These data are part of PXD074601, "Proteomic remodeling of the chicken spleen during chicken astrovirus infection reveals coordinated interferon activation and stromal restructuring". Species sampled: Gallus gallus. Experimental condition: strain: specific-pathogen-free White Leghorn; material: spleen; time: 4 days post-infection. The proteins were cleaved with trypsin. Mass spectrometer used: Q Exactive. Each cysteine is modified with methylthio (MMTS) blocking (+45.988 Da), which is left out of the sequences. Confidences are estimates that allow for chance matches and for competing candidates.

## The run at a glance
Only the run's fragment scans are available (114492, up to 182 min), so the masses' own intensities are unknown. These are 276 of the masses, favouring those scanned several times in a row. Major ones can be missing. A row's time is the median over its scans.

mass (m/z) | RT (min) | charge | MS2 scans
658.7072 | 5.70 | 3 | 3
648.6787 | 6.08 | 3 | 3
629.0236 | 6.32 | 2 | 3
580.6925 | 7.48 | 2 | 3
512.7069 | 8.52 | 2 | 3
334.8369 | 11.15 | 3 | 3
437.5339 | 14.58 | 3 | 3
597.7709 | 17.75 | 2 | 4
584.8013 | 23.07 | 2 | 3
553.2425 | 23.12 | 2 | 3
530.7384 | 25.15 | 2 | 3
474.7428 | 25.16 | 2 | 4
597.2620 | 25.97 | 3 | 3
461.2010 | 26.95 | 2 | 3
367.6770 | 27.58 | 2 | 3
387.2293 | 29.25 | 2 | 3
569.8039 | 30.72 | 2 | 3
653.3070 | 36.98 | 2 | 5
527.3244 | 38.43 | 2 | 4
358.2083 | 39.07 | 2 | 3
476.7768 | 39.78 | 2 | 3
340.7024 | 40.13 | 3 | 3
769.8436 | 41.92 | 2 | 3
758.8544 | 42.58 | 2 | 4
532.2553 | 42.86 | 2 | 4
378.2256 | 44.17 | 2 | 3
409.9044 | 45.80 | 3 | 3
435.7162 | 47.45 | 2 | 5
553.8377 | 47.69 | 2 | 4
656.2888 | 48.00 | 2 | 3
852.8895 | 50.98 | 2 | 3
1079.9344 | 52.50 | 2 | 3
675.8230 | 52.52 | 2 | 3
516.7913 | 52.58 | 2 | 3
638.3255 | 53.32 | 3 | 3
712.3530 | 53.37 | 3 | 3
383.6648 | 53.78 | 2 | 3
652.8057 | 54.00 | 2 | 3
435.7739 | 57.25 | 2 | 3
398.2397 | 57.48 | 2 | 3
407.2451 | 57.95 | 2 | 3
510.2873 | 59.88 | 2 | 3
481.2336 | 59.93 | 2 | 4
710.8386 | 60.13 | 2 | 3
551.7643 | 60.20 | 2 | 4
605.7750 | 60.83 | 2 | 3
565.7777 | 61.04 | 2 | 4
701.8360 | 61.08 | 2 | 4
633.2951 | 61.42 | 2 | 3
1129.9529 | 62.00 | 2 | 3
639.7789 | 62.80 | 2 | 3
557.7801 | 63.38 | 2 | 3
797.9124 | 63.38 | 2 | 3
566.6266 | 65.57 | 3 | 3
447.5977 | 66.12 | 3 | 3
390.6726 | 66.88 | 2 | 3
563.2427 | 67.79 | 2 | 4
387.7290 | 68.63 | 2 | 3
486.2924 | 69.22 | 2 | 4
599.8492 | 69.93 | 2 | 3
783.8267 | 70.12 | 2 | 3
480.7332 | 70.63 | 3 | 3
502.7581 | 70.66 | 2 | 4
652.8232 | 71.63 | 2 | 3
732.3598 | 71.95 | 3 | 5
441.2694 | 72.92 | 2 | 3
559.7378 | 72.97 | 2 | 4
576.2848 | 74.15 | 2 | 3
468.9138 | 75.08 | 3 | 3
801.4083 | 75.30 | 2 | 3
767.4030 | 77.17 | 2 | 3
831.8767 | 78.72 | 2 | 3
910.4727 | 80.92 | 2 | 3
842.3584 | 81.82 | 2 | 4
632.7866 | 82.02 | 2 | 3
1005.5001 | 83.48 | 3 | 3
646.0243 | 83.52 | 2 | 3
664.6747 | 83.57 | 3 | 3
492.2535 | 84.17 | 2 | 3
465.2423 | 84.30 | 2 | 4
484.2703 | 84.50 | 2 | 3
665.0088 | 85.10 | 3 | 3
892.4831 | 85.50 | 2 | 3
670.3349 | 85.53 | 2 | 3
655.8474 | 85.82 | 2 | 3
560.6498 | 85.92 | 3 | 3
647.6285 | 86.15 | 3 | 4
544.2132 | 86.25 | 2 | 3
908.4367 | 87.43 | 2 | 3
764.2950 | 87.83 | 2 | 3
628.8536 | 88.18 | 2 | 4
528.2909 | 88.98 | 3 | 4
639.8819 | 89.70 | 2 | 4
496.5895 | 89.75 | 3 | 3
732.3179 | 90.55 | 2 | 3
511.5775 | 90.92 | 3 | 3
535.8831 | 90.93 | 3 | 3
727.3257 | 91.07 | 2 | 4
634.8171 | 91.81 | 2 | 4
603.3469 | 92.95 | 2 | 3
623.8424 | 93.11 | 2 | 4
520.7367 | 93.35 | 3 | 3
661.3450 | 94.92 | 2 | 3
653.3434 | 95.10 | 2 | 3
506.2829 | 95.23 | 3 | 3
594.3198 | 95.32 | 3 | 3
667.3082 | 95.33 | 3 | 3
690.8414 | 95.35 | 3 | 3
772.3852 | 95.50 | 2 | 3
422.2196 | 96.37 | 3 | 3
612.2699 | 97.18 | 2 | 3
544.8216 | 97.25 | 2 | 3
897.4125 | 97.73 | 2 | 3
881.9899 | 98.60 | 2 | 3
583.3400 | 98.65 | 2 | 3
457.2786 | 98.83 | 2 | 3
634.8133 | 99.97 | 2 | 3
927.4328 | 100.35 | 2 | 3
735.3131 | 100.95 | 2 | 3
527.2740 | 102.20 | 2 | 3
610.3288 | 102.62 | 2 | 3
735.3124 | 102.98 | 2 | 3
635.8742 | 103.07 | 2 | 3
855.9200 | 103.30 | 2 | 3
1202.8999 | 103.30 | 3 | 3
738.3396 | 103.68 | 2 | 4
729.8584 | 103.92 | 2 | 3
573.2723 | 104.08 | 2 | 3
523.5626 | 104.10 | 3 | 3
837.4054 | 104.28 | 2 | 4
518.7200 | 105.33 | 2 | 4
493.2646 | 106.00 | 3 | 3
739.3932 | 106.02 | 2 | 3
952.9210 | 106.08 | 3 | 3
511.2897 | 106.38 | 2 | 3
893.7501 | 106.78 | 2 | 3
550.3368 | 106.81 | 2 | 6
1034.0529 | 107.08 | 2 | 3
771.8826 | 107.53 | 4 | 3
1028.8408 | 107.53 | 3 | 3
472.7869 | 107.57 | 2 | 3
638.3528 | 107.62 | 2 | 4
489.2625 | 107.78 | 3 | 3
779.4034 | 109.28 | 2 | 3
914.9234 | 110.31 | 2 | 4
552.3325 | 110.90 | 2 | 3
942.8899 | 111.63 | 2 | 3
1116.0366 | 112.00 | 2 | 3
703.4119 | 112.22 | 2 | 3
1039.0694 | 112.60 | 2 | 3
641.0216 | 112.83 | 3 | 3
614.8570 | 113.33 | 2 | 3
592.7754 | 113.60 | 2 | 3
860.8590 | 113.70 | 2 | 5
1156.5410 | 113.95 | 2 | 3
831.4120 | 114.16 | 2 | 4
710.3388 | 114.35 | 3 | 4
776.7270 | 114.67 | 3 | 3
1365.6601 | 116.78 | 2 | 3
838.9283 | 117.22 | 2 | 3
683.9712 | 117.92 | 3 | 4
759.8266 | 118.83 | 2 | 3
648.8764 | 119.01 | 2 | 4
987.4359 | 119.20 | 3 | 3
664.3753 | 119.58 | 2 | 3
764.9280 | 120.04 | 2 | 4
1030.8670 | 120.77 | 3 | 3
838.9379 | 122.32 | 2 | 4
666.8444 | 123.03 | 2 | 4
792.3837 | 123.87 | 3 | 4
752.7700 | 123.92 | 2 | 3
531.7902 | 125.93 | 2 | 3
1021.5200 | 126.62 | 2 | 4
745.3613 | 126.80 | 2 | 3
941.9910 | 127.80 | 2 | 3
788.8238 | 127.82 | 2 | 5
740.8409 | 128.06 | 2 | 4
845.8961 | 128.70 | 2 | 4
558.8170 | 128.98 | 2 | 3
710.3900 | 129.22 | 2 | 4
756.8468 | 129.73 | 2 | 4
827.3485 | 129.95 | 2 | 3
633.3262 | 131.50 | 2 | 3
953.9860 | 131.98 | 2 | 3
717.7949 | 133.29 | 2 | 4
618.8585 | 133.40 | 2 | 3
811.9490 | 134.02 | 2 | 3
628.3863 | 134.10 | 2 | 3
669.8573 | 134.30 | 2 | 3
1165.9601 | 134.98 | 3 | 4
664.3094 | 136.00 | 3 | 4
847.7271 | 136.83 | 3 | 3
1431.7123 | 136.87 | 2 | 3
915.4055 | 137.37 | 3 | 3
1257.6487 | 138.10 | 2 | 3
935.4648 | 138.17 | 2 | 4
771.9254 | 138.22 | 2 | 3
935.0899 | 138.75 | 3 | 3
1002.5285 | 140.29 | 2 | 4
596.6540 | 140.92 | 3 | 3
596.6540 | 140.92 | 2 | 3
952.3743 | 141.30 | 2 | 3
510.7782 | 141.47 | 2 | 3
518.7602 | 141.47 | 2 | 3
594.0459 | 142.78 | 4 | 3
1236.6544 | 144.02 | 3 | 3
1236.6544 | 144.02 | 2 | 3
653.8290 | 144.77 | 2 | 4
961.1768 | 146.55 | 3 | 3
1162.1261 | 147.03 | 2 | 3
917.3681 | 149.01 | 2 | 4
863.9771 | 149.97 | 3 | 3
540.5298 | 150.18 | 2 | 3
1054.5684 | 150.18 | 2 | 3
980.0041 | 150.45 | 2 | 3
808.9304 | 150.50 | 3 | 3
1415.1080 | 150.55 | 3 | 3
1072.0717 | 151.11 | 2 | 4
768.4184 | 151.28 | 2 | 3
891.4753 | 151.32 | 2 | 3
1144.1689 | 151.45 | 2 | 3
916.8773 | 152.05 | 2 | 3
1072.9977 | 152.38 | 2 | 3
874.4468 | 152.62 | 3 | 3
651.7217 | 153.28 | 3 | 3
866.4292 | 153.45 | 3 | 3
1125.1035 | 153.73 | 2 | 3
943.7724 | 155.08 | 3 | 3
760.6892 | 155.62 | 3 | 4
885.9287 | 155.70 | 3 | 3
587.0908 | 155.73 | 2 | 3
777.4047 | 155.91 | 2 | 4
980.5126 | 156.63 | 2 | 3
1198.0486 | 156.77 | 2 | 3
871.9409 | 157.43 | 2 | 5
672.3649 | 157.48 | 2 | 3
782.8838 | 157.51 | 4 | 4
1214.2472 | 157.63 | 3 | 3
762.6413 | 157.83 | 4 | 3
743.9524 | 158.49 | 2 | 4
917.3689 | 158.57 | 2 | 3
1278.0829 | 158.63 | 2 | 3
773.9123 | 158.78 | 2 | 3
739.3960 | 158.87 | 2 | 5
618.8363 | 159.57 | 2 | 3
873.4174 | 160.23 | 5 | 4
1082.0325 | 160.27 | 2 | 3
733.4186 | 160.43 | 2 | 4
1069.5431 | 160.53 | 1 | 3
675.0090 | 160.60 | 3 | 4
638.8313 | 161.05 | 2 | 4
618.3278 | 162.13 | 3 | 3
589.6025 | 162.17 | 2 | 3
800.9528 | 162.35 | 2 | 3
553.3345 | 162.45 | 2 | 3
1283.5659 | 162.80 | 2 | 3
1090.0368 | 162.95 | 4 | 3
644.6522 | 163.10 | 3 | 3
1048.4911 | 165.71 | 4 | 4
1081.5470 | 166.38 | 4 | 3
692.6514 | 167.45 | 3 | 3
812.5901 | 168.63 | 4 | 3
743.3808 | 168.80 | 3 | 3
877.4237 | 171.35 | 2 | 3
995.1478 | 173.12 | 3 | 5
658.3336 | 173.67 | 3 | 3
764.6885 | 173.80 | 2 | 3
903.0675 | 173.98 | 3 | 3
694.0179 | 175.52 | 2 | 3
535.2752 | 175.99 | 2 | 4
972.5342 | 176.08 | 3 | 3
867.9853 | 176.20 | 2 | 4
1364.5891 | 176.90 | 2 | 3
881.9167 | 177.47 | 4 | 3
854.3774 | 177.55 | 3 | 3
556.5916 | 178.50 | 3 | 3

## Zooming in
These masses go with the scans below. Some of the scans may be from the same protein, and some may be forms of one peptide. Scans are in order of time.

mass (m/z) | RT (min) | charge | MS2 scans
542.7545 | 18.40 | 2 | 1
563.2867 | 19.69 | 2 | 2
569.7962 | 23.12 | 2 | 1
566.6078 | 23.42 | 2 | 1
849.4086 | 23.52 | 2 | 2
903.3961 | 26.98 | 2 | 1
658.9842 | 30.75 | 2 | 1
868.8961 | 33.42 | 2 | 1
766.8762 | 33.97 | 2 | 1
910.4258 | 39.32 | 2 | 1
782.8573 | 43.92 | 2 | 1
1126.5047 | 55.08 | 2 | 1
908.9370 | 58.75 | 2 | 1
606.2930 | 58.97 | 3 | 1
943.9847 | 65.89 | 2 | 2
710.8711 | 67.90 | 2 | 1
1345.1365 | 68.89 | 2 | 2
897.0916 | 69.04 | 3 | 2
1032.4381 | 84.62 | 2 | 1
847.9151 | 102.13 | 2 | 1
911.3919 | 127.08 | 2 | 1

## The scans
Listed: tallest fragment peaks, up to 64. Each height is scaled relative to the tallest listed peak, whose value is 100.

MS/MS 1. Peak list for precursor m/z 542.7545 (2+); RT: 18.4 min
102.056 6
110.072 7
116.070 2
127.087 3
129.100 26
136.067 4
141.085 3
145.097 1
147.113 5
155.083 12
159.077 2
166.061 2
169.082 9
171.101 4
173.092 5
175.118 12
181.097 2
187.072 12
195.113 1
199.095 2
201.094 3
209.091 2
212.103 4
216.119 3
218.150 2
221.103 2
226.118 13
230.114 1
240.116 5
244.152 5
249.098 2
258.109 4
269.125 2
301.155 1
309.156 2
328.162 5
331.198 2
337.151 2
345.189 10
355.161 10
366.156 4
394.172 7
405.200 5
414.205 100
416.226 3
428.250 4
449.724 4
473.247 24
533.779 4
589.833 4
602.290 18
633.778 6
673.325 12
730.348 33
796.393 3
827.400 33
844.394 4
What each peak is:
102.056 a1
127.087 internal PG-CO
155.083 internal PG
159.077 a2
175.118 y1
187.072 b2
226.118 internal GAP
230.114 a3
258.109 b3
328.162 y3-NH3
337.151 b4-H2O
345.189 y3
355.161 b4
394.172 b5-H2O
405.200 y9-H2O^2+
414.205 y9^2+
416.226 y4
449.724 y10^2+
473.247 y5
602.290 y6
673.325 y7
730.348 y8
827.400 y9
Hits:
  EGAPGAEGAP[Oxidation]GR (prob. 75%)

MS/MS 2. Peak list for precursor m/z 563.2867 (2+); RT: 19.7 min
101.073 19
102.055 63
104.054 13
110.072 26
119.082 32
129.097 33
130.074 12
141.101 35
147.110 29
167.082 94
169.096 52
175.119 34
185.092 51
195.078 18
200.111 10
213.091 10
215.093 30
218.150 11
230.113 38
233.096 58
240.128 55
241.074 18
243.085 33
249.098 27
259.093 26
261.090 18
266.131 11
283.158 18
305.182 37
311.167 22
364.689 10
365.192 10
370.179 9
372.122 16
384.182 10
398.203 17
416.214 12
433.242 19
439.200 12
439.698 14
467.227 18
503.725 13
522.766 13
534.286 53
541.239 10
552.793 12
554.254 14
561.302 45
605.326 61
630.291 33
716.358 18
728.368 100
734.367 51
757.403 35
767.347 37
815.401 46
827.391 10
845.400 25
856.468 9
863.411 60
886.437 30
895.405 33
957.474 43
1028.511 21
What each peak is:
141.101 a2
169.096 b2
175.119 y1
230.113 internal AAS
311.167 b4
364.689 y8^2+
398.203 b5
728.368 y8
815.401 y9
886.437 y10
957.474 y11
1028.511 y12
Hits:
  PAAASPGSGASPR (prob. 90%)

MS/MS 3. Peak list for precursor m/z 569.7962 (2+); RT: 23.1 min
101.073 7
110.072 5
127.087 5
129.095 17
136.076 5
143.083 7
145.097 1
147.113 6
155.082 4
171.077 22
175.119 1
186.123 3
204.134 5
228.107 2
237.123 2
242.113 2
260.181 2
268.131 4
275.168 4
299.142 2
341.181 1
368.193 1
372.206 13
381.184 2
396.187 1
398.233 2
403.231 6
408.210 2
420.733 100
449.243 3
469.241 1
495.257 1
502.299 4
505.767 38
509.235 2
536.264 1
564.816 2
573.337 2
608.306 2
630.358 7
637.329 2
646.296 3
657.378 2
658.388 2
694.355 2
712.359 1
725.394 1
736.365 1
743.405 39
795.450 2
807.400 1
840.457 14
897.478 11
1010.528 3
What each peak is:
127.087 internal GP-CO
143.083 internal AA
147.113 y1
155.082 internal GP
171.077 internal P[Oxidation]G
186.123 y2-H2O
204.134 y2
242.113 b3
268.131 internal P[Oxidation]GP
275.168 y3
341.181 internal P[Oxidation]GAV
368.193 a5
372.206 y9^2+
396.187 b5
403.231 y5
420.733 y10^2+
449.243 y11^2+
469.241 internal P[Oxidation]GAVGA
495.257 internal PP[Oxidation]GAVG
502.299 y6
505.767 y12^2+
509.235 b6
573.337 y7
630.358 y8
736.365 b9
743.405 y9
840.457 y10
897.478 y11
1010.528 y12
Hits:
  GAP[Oxidation]GPP[Oxidation]GAVGAAGK (prob. 90%)

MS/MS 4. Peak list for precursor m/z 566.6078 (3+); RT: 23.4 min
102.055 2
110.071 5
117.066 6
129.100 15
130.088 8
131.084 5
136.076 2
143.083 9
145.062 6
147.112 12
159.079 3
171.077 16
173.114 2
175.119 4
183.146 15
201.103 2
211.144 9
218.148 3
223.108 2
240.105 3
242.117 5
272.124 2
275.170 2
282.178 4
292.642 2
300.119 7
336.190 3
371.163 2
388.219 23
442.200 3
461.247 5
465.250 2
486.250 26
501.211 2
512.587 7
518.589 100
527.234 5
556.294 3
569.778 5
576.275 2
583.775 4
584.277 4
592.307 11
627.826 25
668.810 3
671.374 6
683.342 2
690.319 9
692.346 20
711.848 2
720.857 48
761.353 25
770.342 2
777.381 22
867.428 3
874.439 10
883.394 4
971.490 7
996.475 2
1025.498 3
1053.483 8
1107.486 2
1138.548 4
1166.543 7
What each peak is:
102.055 E immonium
117.066 a2
130.088 y1-NH3
145.062 b2
147.112 y1
218.148 y2
275.170 y3
300.119 internal P[Oxidation]GE
336.190 y7^2+
388.219 y4
518.589 y16^3+
584.277 internal P[Oxidation]GEAGR
592.307 y12^2+
627.826 y13^2+
671.374 y7
683.342 y14-H2O^2+
692.346 y14^2+
711.848 y15-H2O^2+
720.857 y15^2+
777.381 y16^2+
Hits:
  GSP[Oxidation]GEAGRP[Oxidation]GEP[Oxidation]GLP[Oxidation]GAK (prob. 75%)

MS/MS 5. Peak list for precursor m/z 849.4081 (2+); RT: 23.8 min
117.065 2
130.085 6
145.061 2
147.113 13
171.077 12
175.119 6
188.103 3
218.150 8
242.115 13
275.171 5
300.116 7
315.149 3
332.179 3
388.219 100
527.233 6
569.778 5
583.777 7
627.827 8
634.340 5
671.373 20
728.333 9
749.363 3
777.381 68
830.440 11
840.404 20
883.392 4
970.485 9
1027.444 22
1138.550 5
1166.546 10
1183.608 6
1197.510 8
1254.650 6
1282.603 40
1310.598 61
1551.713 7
What each peak is:
117.065 a2
130.085 y1-NH3
145.061 b2
147.113 y1
171.077 internal P[Oxidation]G
218.150 y2
242.115 internal P[Oxidation]GA
275.171 y3
388.219 y4
627.827 y13^2+
671.373 y7
728.333 b8
777.381 y16^2+
840.404 p-H2O^2+
970.485 y10
1027.444 b11
1183.608 y12
1197.510 b13
1254.650 y13
1282.603 a14
1310.598 b14
1551.713 b17
Hits:
  GSP[Oxidation]GEAGRP[Oxidation]GEP[Oxidation]GLP[Oxidation]GAK (prob. 65%)

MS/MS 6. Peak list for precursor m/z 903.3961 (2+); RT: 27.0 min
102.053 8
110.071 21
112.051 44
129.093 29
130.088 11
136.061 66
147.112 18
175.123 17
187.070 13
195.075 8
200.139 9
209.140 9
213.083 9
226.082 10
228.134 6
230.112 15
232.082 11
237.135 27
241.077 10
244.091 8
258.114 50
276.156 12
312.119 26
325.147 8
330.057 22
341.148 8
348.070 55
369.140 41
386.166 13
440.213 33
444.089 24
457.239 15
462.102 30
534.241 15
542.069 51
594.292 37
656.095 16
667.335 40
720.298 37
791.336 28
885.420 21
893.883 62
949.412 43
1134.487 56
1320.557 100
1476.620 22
What each peak is:
130.088 y1-NH3
147.112 y1
187.070 internal GE
226.082 internal GEG-H2O
228.134 internal AGV
230.112 a2
241.077 b2-NH3
244.091 internal GEG
276.156 y2
312.119 b3-NH3
369.140 b4-NH3
386.166 b4
534.241 y4
720.298 y6
791.336 y7
893.883 p-H2O^2+
949.412 y9
1134.487 y11
1320.557 y13
1476.620 y15
Hits:
  QEAGVGEGQGTAGEEEEK as its M+1 isotope (prob. 99%)

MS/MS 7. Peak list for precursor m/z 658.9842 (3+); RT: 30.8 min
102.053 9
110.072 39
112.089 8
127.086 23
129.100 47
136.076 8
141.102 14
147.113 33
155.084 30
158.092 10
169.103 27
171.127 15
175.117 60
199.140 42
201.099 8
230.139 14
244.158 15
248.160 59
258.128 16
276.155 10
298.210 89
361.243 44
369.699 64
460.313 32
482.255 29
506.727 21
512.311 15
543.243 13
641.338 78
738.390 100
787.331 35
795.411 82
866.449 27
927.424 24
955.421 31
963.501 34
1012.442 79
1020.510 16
What each peak is:
102.053 E immonium
158.092 y1-NH3
175.117 y1
369.699 y8^2+
482.255 y11^2+
506.727 b11^2+
641.338 y7
738.390 y8
787.331 b8
795.411 y9
866.449 y10
927.424 a10
955.421 b10
963.501 y11
1012.442 b11
Hits:
  NGDRGETGPAGPAGPP[Oxidation]GPAGAR (prob. 35%)

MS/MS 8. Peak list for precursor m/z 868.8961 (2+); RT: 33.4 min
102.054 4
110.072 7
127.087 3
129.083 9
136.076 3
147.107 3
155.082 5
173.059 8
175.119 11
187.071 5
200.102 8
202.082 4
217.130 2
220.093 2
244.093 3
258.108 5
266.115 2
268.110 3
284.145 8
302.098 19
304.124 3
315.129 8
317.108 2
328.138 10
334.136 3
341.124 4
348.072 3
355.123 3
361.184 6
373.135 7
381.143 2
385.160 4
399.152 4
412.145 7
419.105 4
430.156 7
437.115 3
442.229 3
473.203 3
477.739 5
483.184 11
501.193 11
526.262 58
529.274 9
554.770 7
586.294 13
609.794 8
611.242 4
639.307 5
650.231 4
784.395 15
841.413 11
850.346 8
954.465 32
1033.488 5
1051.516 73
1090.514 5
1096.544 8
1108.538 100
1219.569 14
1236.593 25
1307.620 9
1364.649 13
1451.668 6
What each peak is:
102.054 E immonium
127.087 internal GP-CO
155.082 internal GP
175.119 y1
187.071 internal GE
200.102 internal AQ
258.108 internal GEA
302.098 b3
315.129 internal GEAG
355.123 b4-H2O
361.184 y3
373.135 b4
412.145 b5-H2O
430.156 b5
477.739 y10^2+
483.184 b6-H2O
501.193 b6
526.262 y11^2+
529.274 y5
554.770 y12^2+
586.294 y6
609.794 y13-H2O^2+
611.242 b7-H2O
784.395 y8
841.413 y9
954.465 y10
1051.516 y11
1108.538 y12
1219.569 y13-NH3
1236.593 y13
1307.620 y14
1364.649 y15
Hits:
  DGEAGAQGPP[Oxidation]GPTGPAGER (prob. 90%)

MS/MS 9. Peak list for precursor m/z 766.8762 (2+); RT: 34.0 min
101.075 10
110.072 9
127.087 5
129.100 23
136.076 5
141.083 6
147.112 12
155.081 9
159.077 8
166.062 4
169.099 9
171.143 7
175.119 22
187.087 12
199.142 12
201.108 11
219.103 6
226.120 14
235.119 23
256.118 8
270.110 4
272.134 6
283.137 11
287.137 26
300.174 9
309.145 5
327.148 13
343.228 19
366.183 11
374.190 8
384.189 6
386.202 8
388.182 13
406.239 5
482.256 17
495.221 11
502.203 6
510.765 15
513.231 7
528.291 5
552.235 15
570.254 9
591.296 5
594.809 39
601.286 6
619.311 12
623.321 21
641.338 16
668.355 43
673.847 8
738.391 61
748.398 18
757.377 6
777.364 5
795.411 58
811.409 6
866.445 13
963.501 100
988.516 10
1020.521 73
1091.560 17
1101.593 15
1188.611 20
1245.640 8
What each peak is:
127.087 internal GP-CO
155.081 internal GP
159.077 a2
169.099 internal PA
175.119 y1
226.120 internal GPA
270.110 b3-H2O
482.256 y11^2+
495.221 b6-H2O
510.765 y12^2+
513.231 b6
528.291 y6
552.235 b7-H2O
570.254 b7
594.809 y14^2+
623.321 y15^2+
641.338 y7
673.847 y16^2+
738.391 y8
777.364 b10-H2O
795.411 y9
866.445 y10
963.501 y11
1020.521 y12
1091.560 y13
1188.611 y14
1245.640 y15
Hits:
  GETGPAGPAGPP[Oxidation]GPAGAR (prob. 75%)

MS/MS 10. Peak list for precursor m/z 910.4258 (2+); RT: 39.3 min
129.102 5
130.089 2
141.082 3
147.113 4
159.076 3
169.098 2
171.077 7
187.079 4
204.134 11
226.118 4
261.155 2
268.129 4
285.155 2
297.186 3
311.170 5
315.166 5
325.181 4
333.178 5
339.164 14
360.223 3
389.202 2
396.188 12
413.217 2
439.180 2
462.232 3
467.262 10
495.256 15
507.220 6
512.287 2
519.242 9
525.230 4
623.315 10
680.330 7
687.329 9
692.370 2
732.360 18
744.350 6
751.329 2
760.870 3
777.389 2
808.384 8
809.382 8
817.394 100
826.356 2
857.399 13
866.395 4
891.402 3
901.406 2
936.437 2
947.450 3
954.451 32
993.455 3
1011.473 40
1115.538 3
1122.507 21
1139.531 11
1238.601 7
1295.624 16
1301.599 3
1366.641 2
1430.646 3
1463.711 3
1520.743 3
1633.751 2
What each peak is:
129.102 y1-H2O
130.089 y1-NH3
147.113 y1
159.076 a2
169.098 internal PA
171.077 internal P[Oxidation]G
204.134 y2
226.118 internal GPA
268.129 internal P[Oxidation]GP
285.155 internal GVQ
315.166 y3-H2O
333.178 y3
339.164 internal P[Oxidation]GPA
396.188 internal QGPP[Oxidation]
495.256 internal P[Oxidation]GPAGV
507.220 b6-H2O
519.242 y5
525.230 b6
687.329 y7
732.360 y16^2+
744.350 y8
760.870 y17^2+
808.384 y18-H2O^2+
809.382 b9
817.394 y18^2+
857.399 y9
866.395 b10
936.437 y10-H2O
954.451 y10
993.455 y11-H2O
1011.473 y11
1122.507 y12-NH3
1139.531 y12
1238.601 y13
1295.624 y14
1301.599 b15
1463.711 y16
1520.743 y17
Hits:
  GEP[Oxidation]GPAGVQGPP[Oxidation]GPAGEEGK (prob. 90%)

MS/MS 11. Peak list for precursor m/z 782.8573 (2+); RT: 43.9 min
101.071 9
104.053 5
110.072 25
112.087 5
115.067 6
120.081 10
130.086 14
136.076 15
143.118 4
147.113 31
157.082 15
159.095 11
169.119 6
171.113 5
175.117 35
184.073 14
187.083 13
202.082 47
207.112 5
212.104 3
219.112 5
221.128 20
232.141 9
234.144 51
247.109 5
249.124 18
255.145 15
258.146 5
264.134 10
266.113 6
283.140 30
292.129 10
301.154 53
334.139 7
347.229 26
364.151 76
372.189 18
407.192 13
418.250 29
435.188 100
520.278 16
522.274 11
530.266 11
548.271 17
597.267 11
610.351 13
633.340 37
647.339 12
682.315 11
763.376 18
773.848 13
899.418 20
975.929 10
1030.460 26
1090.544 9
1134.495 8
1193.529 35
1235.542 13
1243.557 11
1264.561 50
What each peak is:
104.053 M immonium
110.072 H immonium
130.086 y1-NH3
136.076 Y immonium
147.113 y1
184.073 b2-H2O
202.082 b2
258.146 internal SVA
283.140 b3-H2O
301.154 b3
372.189 b4
597.267 y10^2+
647.339 y6
682.315 y12^2+
773.848 p-H2O^2+
899.418 y8
1030.460 y9
1193.529 y10
1264.561 y11
Hits:
  NSVAYMDHDTGNLK (prob. 99%)

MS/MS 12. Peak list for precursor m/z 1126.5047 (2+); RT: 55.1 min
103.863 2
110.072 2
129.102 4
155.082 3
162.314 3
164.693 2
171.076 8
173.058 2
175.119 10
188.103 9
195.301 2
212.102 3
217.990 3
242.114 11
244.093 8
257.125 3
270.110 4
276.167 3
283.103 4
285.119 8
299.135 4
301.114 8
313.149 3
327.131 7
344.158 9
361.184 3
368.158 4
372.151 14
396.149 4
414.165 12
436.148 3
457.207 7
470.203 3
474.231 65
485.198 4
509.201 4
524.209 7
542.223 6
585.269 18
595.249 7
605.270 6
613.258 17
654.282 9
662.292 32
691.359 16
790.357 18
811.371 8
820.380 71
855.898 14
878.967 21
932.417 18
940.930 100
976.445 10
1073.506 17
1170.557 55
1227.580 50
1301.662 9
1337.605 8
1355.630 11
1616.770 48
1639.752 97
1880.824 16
What each peak is:
155.082 internal GP
171.076 internal P[Oxidation]G
173.058 b2
175.119 y1
242.114 internal GAP[Oxidation]
244.093 b3
283.103 b4-H2O
285.119 internal P[Oxidation]GN
299.135 internal GAP[Oxidation]G
301.114 b4
313.149 internal AGAP[Oxidation]
344.158 y3-NH3
361.184 y3
372.151 b5
457.207 y4-NH3
470.203 internal P[Oxidation]GNQG
474.231 y4
485.198 b6
524.209 b7-H2O
542.223 b7
595.249 b8-H2O
605.270 y5
613.258 b8
662.292 y6
790.357 y7
811.371 y16-H2O^2+
820.380 y16^2+
855.898 y17^2+
932.417 y19-NH3^2+
940.930 y19^2+
976.445 y20^2+
1073.506 y10
1170.557 y11
1227.580 y12
1355.630 y13
1639.752 y16
Hits:
  GDAGAP[Oxidation]GAP[Oxidation]GNQGPP[Oxidation]GLQGMP[Oxidation]GER (prob. 75%)

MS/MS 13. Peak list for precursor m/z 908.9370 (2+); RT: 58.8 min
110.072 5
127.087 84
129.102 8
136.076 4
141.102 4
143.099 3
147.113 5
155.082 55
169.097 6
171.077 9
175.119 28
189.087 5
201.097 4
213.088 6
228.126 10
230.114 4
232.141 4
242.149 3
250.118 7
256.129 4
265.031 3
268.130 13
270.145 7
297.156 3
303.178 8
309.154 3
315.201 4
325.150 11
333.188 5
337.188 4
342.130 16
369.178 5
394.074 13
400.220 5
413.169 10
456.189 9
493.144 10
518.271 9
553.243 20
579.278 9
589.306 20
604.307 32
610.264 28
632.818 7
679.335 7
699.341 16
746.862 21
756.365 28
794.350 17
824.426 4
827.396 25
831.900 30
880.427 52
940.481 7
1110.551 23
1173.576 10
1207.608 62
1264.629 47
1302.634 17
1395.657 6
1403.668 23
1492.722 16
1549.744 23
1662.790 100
What each peak is:
127.087 a2
155.082 b2
171.077 internal P[Oxidation]G
175.119 y1
232.141 y2
242.149 internal GLA
250.118 b3-H2O
268.130 b3
297.156 a4
303.178 y3
325.150 b4
456.189 internal P[Oxidation]GPMG
553.243 b6
604.307 y13^2+
610.264 b7
632.818 y14^2+
699.341 y7
746.862 y16^2+
756.365 y8
827.396 y9
831.900 y18^2+
880.427 y19^2+
940.481 y10
1110.551 y12
1207.608 y13
1264.629 y14
1395.657 y15
1492.722 y16
1549.744 y17
1662.790 y18
Hits:
  GPP[Oxidation]GPMGPP[Oxidation]GLAGPP[Oxidation]GEAGR (prob. 70%)

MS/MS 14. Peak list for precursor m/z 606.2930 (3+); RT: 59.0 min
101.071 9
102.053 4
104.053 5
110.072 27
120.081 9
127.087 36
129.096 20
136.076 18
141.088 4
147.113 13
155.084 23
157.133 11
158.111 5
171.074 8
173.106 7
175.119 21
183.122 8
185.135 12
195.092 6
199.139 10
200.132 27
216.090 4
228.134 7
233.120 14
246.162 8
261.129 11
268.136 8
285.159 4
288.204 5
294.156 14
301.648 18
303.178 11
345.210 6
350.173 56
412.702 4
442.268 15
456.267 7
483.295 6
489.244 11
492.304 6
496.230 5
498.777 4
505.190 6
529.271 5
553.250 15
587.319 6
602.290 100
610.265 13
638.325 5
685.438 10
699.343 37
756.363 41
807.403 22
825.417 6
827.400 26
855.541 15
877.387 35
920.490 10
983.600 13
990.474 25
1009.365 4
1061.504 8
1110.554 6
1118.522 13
What each peak is:
104.053 M immonium
127.087 a2
155.084 b2
175.119 y1
301.648 y6^2+
303.178 y3
350.173 y7^2+
489.244 y5
553.250 b6
602.290 y6
610.265 b7
699.343 y7
756.363 y8
827.400 y9
877.387 b10
990.474 b11
1061.504 b12
1110.554 y12
1118.522 b13
Hits:
  GPP[Oxidation]GPMGPP[Oxidation]GLAGPP[Oxidation]GEAGR (prob. 60%)
  GPPGPM[Oxidation]GPP[Oxidation]GLAGPP[Oxidation]GEAGR (prob. 5%)
Same sequence; the site is what is uncertain.

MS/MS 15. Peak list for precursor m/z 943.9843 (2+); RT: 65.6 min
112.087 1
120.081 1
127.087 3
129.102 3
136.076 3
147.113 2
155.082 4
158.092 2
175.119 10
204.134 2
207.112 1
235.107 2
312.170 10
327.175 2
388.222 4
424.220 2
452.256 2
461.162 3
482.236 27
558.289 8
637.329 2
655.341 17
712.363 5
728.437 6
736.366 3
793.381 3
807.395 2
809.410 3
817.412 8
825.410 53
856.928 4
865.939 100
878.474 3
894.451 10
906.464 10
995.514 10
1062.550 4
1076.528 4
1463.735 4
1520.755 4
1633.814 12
What each peak is:
127.087 internal GP-CO
129.102 a2
147.113 y1
155.082 internal GP
204.134 y2
388.222 y4
424.220 b5
558.289 y6
655.341 y7
712.363 y8
817.412 y18^2+
825.410 y9
856.928 y19-H2O^2+
865.939 y19^2+
894.451 y20^2+
995.514 y11
1062.550 b12
1463.735 y16
1520.755 y17
1633.814 y18
Hits:
  VGPP[Oxidation]GPSGNIGLP[Oxidation]GPP[Oxidation]GP[Oxidation]AGK (prob. 75%)

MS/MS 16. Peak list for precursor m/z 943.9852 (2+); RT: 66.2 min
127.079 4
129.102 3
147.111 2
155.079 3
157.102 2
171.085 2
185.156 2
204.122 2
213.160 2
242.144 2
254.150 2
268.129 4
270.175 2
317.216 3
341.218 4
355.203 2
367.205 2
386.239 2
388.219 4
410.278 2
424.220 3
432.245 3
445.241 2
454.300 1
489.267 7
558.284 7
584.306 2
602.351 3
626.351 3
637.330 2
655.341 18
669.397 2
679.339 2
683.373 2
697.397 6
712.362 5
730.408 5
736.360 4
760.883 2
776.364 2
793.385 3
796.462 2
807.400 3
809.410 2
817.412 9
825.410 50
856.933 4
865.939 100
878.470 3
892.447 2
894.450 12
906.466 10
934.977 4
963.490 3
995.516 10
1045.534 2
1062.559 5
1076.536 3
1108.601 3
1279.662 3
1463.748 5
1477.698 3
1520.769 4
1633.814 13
What each peak is:
129.102 a2
147.111 y1
254.150 b3
268.129 internal GPP[Oxidation]
388.219 y4
424.220 b5
445.241 y5
558.284 y6
637.330 y7-H2O
655.341 y7
712.362 y8
760.883 y17^2+
807.400 y9-H2O
817.412 y18^2+
825.410 y9
856.933 y19-H2O^2+
865.939 y19^2+
892.447 b10
894.450 y20^2+
934.977 p-H2O^2+
995.516 y11
1045.534 b12-NH3
1062.559 b12
1108.601 y12
1279.662 y14
1463.748 y16
1520.769 y17
1633.814 y18
Hits:
  VGPP[Oxidation]GPSGNIGLP[Oxidation]GPP[Oxidation]GPSGK (prob. 90%)

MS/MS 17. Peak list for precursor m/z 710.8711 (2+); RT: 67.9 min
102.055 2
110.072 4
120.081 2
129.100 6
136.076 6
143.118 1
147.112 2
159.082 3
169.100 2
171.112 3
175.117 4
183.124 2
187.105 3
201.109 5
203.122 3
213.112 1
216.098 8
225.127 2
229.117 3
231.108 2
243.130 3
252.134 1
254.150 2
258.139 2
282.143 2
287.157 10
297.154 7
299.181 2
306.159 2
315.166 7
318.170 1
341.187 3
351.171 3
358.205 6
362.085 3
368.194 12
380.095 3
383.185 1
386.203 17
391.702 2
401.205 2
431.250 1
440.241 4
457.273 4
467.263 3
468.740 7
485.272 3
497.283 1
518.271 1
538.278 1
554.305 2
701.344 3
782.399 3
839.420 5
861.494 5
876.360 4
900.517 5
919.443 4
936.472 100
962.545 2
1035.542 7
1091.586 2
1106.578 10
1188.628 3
What each peak is:
143.118 internal VA-CO
171.112 internal VA
175.117 y1
216.098 b3
252.134 internal PGP
254.150 internal VPG
297.154 b4-H2O
315.166 b4
368.194 b5-H2O
383.185 y8-NH3^2+
386.203 b5
391.702 y8^2+
457.273 a6
467.263 b6-H2O
468.740 y10^2+
485.272 b6
497.283 y5
518.271 y11^2+
554.305 y6
782.399 y8
839.420 y9
919.443 y10-NH3
936.472 y10
1035.542 y11
1106.578 y12
1188.628 y13-NH3
Hits:
  SAGVAVPGPMGPAGPR (prob. 99%)

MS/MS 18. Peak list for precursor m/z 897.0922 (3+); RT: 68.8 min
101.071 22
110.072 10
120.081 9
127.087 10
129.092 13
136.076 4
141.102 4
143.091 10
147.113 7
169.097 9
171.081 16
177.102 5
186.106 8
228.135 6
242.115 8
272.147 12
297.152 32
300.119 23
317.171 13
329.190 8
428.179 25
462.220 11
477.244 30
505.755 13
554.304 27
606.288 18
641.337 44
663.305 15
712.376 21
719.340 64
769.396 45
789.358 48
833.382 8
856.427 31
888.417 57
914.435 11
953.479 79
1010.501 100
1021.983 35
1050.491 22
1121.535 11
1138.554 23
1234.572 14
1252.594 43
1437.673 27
What each peak is:
101.071 Q immonium
120.081 F immonium
141.102 internal PA-CO
169.097 internal PA
177.102 a2
242.115 internal P[Oxidation]GA
300.119 internal P[Oxidation]GE
329.190 y3
428.179 internal P[Oxidation]GEQ
477.244 y11^2+
505.755 y12^2+
554.304 y6
641.337 y7
712.376 y8
719.340 y16^2+
769.396 y9
856.427 y10
888.417 y20^2+
914.435 b10
953.479 y11
1010.501 y12
1021.983 y23^2+
1050.491 y24^2+
1121.535 y13-NH3
1138.554 y13
1252.594 b14
1437.673 y16
Hits:
  GFSGLQGPP[Oxidation]GPP[Oxidation]GAP[Oxidation]GEQGPSGASGPAGPR (prob. 35%)

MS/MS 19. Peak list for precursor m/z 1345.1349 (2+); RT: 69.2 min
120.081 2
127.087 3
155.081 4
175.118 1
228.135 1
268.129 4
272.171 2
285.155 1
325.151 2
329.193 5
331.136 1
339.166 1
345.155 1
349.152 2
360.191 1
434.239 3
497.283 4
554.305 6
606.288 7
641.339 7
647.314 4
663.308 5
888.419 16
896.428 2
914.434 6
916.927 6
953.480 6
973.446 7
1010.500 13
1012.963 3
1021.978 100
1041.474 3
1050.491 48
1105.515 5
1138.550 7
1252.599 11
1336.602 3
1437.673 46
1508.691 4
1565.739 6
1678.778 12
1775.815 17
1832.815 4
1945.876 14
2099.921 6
What each peak is:
120.081 F immonium
127.087 internal GP-CO
155.081 internal GP
175.118 y1
268.129 internal GPP[Oxidation]
272.171 y2
325.151 internal GPP[Oxidation]G
329.193 y3
331.136 b4-H2O
339.166 internal PP[Oxidation]GA
349.152 b4
497.283 y5
554.305 y6
641.339 y7
647.314 b7
888.419 y20^2+
896.428 b10-H2O
914.434 b10
916.927 y21^2+
953.480 y11
973.446 y22^2+
1010.500 y12
1012.963 y23-H2O^2+
1021.978 y23^2+
1041.474 y24-H2O^2+
1050.491 y24^2+
1105.515 y25-H2O^2+
1138.550 y13
1252.599 b14
1336.602 p-NH3^2+
1437.673 y16
1508.691 y17
1565.739 y18
1678.778 y19
1775.815 y20
1945.876 y22
Hits:
  GFSGLQGPP[Oxidation]GPP[Oxidation]GAP[Oxidation]GEQGPSGASGPAGPR (prob. 75%)

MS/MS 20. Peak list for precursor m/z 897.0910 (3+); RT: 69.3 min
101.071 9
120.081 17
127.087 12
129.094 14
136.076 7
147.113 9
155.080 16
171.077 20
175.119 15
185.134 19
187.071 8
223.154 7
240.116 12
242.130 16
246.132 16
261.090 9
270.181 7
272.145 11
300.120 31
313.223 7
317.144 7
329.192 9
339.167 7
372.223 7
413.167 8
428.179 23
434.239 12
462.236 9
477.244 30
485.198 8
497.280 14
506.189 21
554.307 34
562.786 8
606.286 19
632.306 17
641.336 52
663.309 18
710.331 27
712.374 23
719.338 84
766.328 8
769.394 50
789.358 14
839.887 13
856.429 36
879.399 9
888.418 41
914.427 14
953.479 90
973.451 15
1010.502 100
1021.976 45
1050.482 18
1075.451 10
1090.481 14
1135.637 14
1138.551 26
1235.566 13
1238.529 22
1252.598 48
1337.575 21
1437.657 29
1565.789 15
What each peak is:
101.071 Q immonium
120.081 F immonium
127.087 internal GP-CO
155.080 internal GP
171.077 internal P[Oxidation]G
175.119 y1
187.071 internal GE
300.120 internal P[Oxidation]GE
329.192 y3
339.167 internal PP[Oxidation]GA
428.179 internal P[Oxidation]GEQ
434.239 a5
462.236 b5
477.244 y11^2+
485.198 internal P[Oxidation]GEQG
497.280 y5
554.307 y6
641.336 y7
710.331 y16-H2O^2+
712.374 y8
719.338 y16^2+
769.394 y9
839.887 y19^2+
856.429 y10
879.399 y20-H2O^2+
888.418 y20^2+
914.427 b10
953.479 y11
973.451 y22^2+
1010.502 y12
1021.976 y23^2+
1050.482 y24^2+
1138.551 y13
1235.566 b14-NH3
1252.598 b14
1437.657 y16
Hits:
  GFSGLQGPP[Oxidation]GPP[Oxidation]GAP[Oxidation]GEQGPSGASGPAGPR (prob. 70%)

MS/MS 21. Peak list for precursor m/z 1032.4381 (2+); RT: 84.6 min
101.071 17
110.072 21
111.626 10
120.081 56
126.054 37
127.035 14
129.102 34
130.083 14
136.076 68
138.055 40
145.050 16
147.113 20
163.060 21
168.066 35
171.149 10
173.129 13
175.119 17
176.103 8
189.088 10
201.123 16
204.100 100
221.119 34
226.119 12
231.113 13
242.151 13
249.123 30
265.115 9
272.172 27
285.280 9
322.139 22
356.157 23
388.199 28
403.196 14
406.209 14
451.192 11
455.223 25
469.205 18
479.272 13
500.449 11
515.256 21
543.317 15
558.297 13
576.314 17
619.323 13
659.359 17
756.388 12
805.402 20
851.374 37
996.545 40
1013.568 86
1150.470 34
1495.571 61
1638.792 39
What each peak is:
110.072 H immonium
120.081 F immonium
129.102 y1-H2O
136.076 Y immonium
147.113 y1
231.113 b2-H2O
249.123 b2
322.139 internal TYG
451.192 b4-H2O
469.205 b4
619.323 y6
756.388 y7
1150.470 y11
1495.571 y14
Hits:
  FTYGVTEDGCTSHTGAWGK as its M+1 isotope (prob. 90%)

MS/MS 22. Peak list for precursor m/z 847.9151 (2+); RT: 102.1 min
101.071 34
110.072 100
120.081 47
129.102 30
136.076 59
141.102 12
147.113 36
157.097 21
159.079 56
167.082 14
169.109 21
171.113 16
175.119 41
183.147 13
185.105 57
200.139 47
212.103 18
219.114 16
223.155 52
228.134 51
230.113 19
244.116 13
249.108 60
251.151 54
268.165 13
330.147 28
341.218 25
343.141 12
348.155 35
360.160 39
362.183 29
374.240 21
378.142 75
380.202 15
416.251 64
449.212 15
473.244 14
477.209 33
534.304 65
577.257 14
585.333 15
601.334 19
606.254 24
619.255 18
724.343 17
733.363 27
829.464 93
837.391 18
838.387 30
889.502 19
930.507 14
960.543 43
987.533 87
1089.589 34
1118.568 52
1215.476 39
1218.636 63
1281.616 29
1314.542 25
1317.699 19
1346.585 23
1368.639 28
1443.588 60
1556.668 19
What each peak is:
129.102 y1-H2O
136.076 Y immonium
147.113 y1
159.079 b2
212.103 b3-H2O
230.113 b3
330.147 internal TPM
341.218 internal LNL
343.141 internal PMN
348.155 internal PSY
374.240 y3
577.257 b6
724.343 y13-H2O^2+
733.363 y13^2+
829.464 y7
930.507 y8
987.533 y9
1118.568 y10
1281.616 y11
1368.639 y12
Hits:
  TGAPSYMGTPMNLNLK (prob. 99%)

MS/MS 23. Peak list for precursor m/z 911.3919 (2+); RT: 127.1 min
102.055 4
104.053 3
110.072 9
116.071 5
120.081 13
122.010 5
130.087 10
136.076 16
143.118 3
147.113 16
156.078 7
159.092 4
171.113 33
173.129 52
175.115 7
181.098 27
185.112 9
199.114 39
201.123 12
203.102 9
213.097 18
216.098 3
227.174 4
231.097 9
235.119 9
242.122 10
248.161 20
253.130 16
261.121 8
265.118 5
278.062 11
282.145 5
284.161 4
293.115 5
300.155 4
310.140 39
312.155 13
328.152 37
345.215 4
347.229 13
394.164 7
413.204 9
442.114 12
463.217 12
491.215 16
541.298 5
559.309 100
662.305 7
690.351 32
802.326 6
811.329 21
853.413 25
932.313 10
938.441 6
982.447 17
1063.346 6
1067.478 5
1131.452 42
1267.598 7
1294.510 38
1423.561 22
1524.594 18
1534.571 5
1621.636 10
What each peak is:
102.055 E immonium
104.053 M immonium
130.087 y1-NH3
136.076 Y immonium
147.113 y1
173.129 a2
201.123 b2
203.102 internal TE-CO
231.097 internal TE
248.161 y2
265.118 internal EY-CO
293.115 internal EY
310.140 internal PTE-H2O
312.155 internal PDV
328.152 internal PTE
347.229 y3
413.204 internal PDVT
442.114 internal EYC
491.215 internal PTEY
541.298 y5-H2O
559.309 y5
690.351 y6
802.326 y13-H2O^2+
811.329 y13^2+
853.413 y7
982.447 y8
1131.452 y9
1294.510 y10
1423.561 y11
1524.594 y12
1621.636 y13
Hits:
  SLPTEYCEYMPDVTK (prob. 99%)

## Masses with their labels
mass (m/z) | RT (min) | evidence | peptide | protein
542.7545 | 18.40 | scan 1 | EGAPGAEGAP[Oxidation]GR (uncertain) | COL1A1, if the peptide is right
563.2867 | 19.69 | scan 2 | PAAASPGSGASPR | -
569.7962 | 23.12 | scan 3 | GAP[Oxidation]GPP[Oxidation]GAVGAAGK | COL1A1
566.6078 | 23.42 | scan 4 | GSP[Oxidation]GEAGRP[Oxidation]GEP[Oxidation]GLP[Oxidation]GAK (uncertain) | a variant or close relative of COL1A1, if the peptide is right
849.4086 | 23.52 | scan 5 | GSP[Oxidation]GEAGRP[Oxidation]GEP[Oxidation]GLP[Oxidation]GAK (uncertain) | a variant or close relative of COL1A1, if the peptide is right
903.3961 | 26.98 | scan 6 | QEAGVGEGQGTAGEEEEK as its M+1 isotope | DENR
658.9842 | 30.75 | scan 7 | NGDRGETGPAGPAGPP[Oxidation]GPAGAR (only a guess) | COL1A1, if the peptide is right
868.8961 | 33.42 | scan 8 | DGEAGAQGPP[Oxidation]GPTGPAGER | COL1A1
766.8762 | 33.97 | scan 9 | GETGPAGPAGPP[Oxidation]GPAGAR (uncertain) | COL1A1, if the peptide is right
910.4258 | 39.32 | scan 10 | GEP[Oxidation]GPAGVQGPP[Oxidation]GPAGEEGK | COL1A1
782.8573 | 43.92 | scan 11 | NSVAYMDHDTGNLK | COL1A1
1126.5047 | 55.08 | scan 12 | GDAGAP[Oxidation]GAP[Oxidation]GNQGPP[Oxidation]GLQGMP[Oxidation]GER (uncertain) | a variant or close relative of COL1A1, if the peptide is right
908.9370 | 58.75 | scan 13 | GPP[Oxidation]GPMGPP[Oxidation]GLAGPP[Oxidation]GEAGR (uncertain) | COL1A1, if the peptide is right
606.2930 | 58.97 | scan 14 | GPP[Oxidation]GPMGPP[Oxidation]GLAGPP[Oxidation]GEAGR (uncertain) | COL1A1, if the peptide is right
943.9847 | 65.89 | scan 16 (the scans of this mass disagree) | VGPP[Oxidation]GPSGNIGLP[Oxidation]GPP[Oxidation]GPSGK | a variant or close relative of COL1A1
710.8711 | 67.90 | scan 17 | SAGVAVPGPMGPAGPR | COL1A1
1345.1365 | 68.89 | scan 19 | GFSGLQGPP[Oxidation]GPP[Oxidation]GAP[Oxidation]GEQGPSGASGPAGPR (uncertain) | COL1A1, if the peptide is right
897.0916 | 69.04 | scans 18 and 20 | GFSGLQGPP[Oxidation]GPP[Oxidation]GAP[Oxidation]GEQGPSGASGPAGPR (uncertain) | COL1A1, if the peptide is right
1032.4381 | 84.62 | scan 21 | FTYGVTEDGCTSHTGAWGK as its M+1 isotope | COL1A1
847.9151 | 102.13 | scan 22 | TGAPSYMGTPMNLNLK | FIP1L1L
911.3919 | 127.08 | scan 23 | SLPTEYCEYMPDVTK | DENR

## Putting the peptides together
- Scans 3, 8, 10, 11, 16, 17 and 21: 7 peptides of Collagen alpha-1(I) chain (COL1A1, P02457) or of its close relatives. Scans 1, 4, 5, 7, 9, 12, 13, 14, 15, 18, 19 and 20 may belong here too.
- Scans 6 and 23: 2 peptides of Density-regulated protein (DENR, Q5ZJ39). These scans cover residues 38-52 and 76-93 of its 198 residues.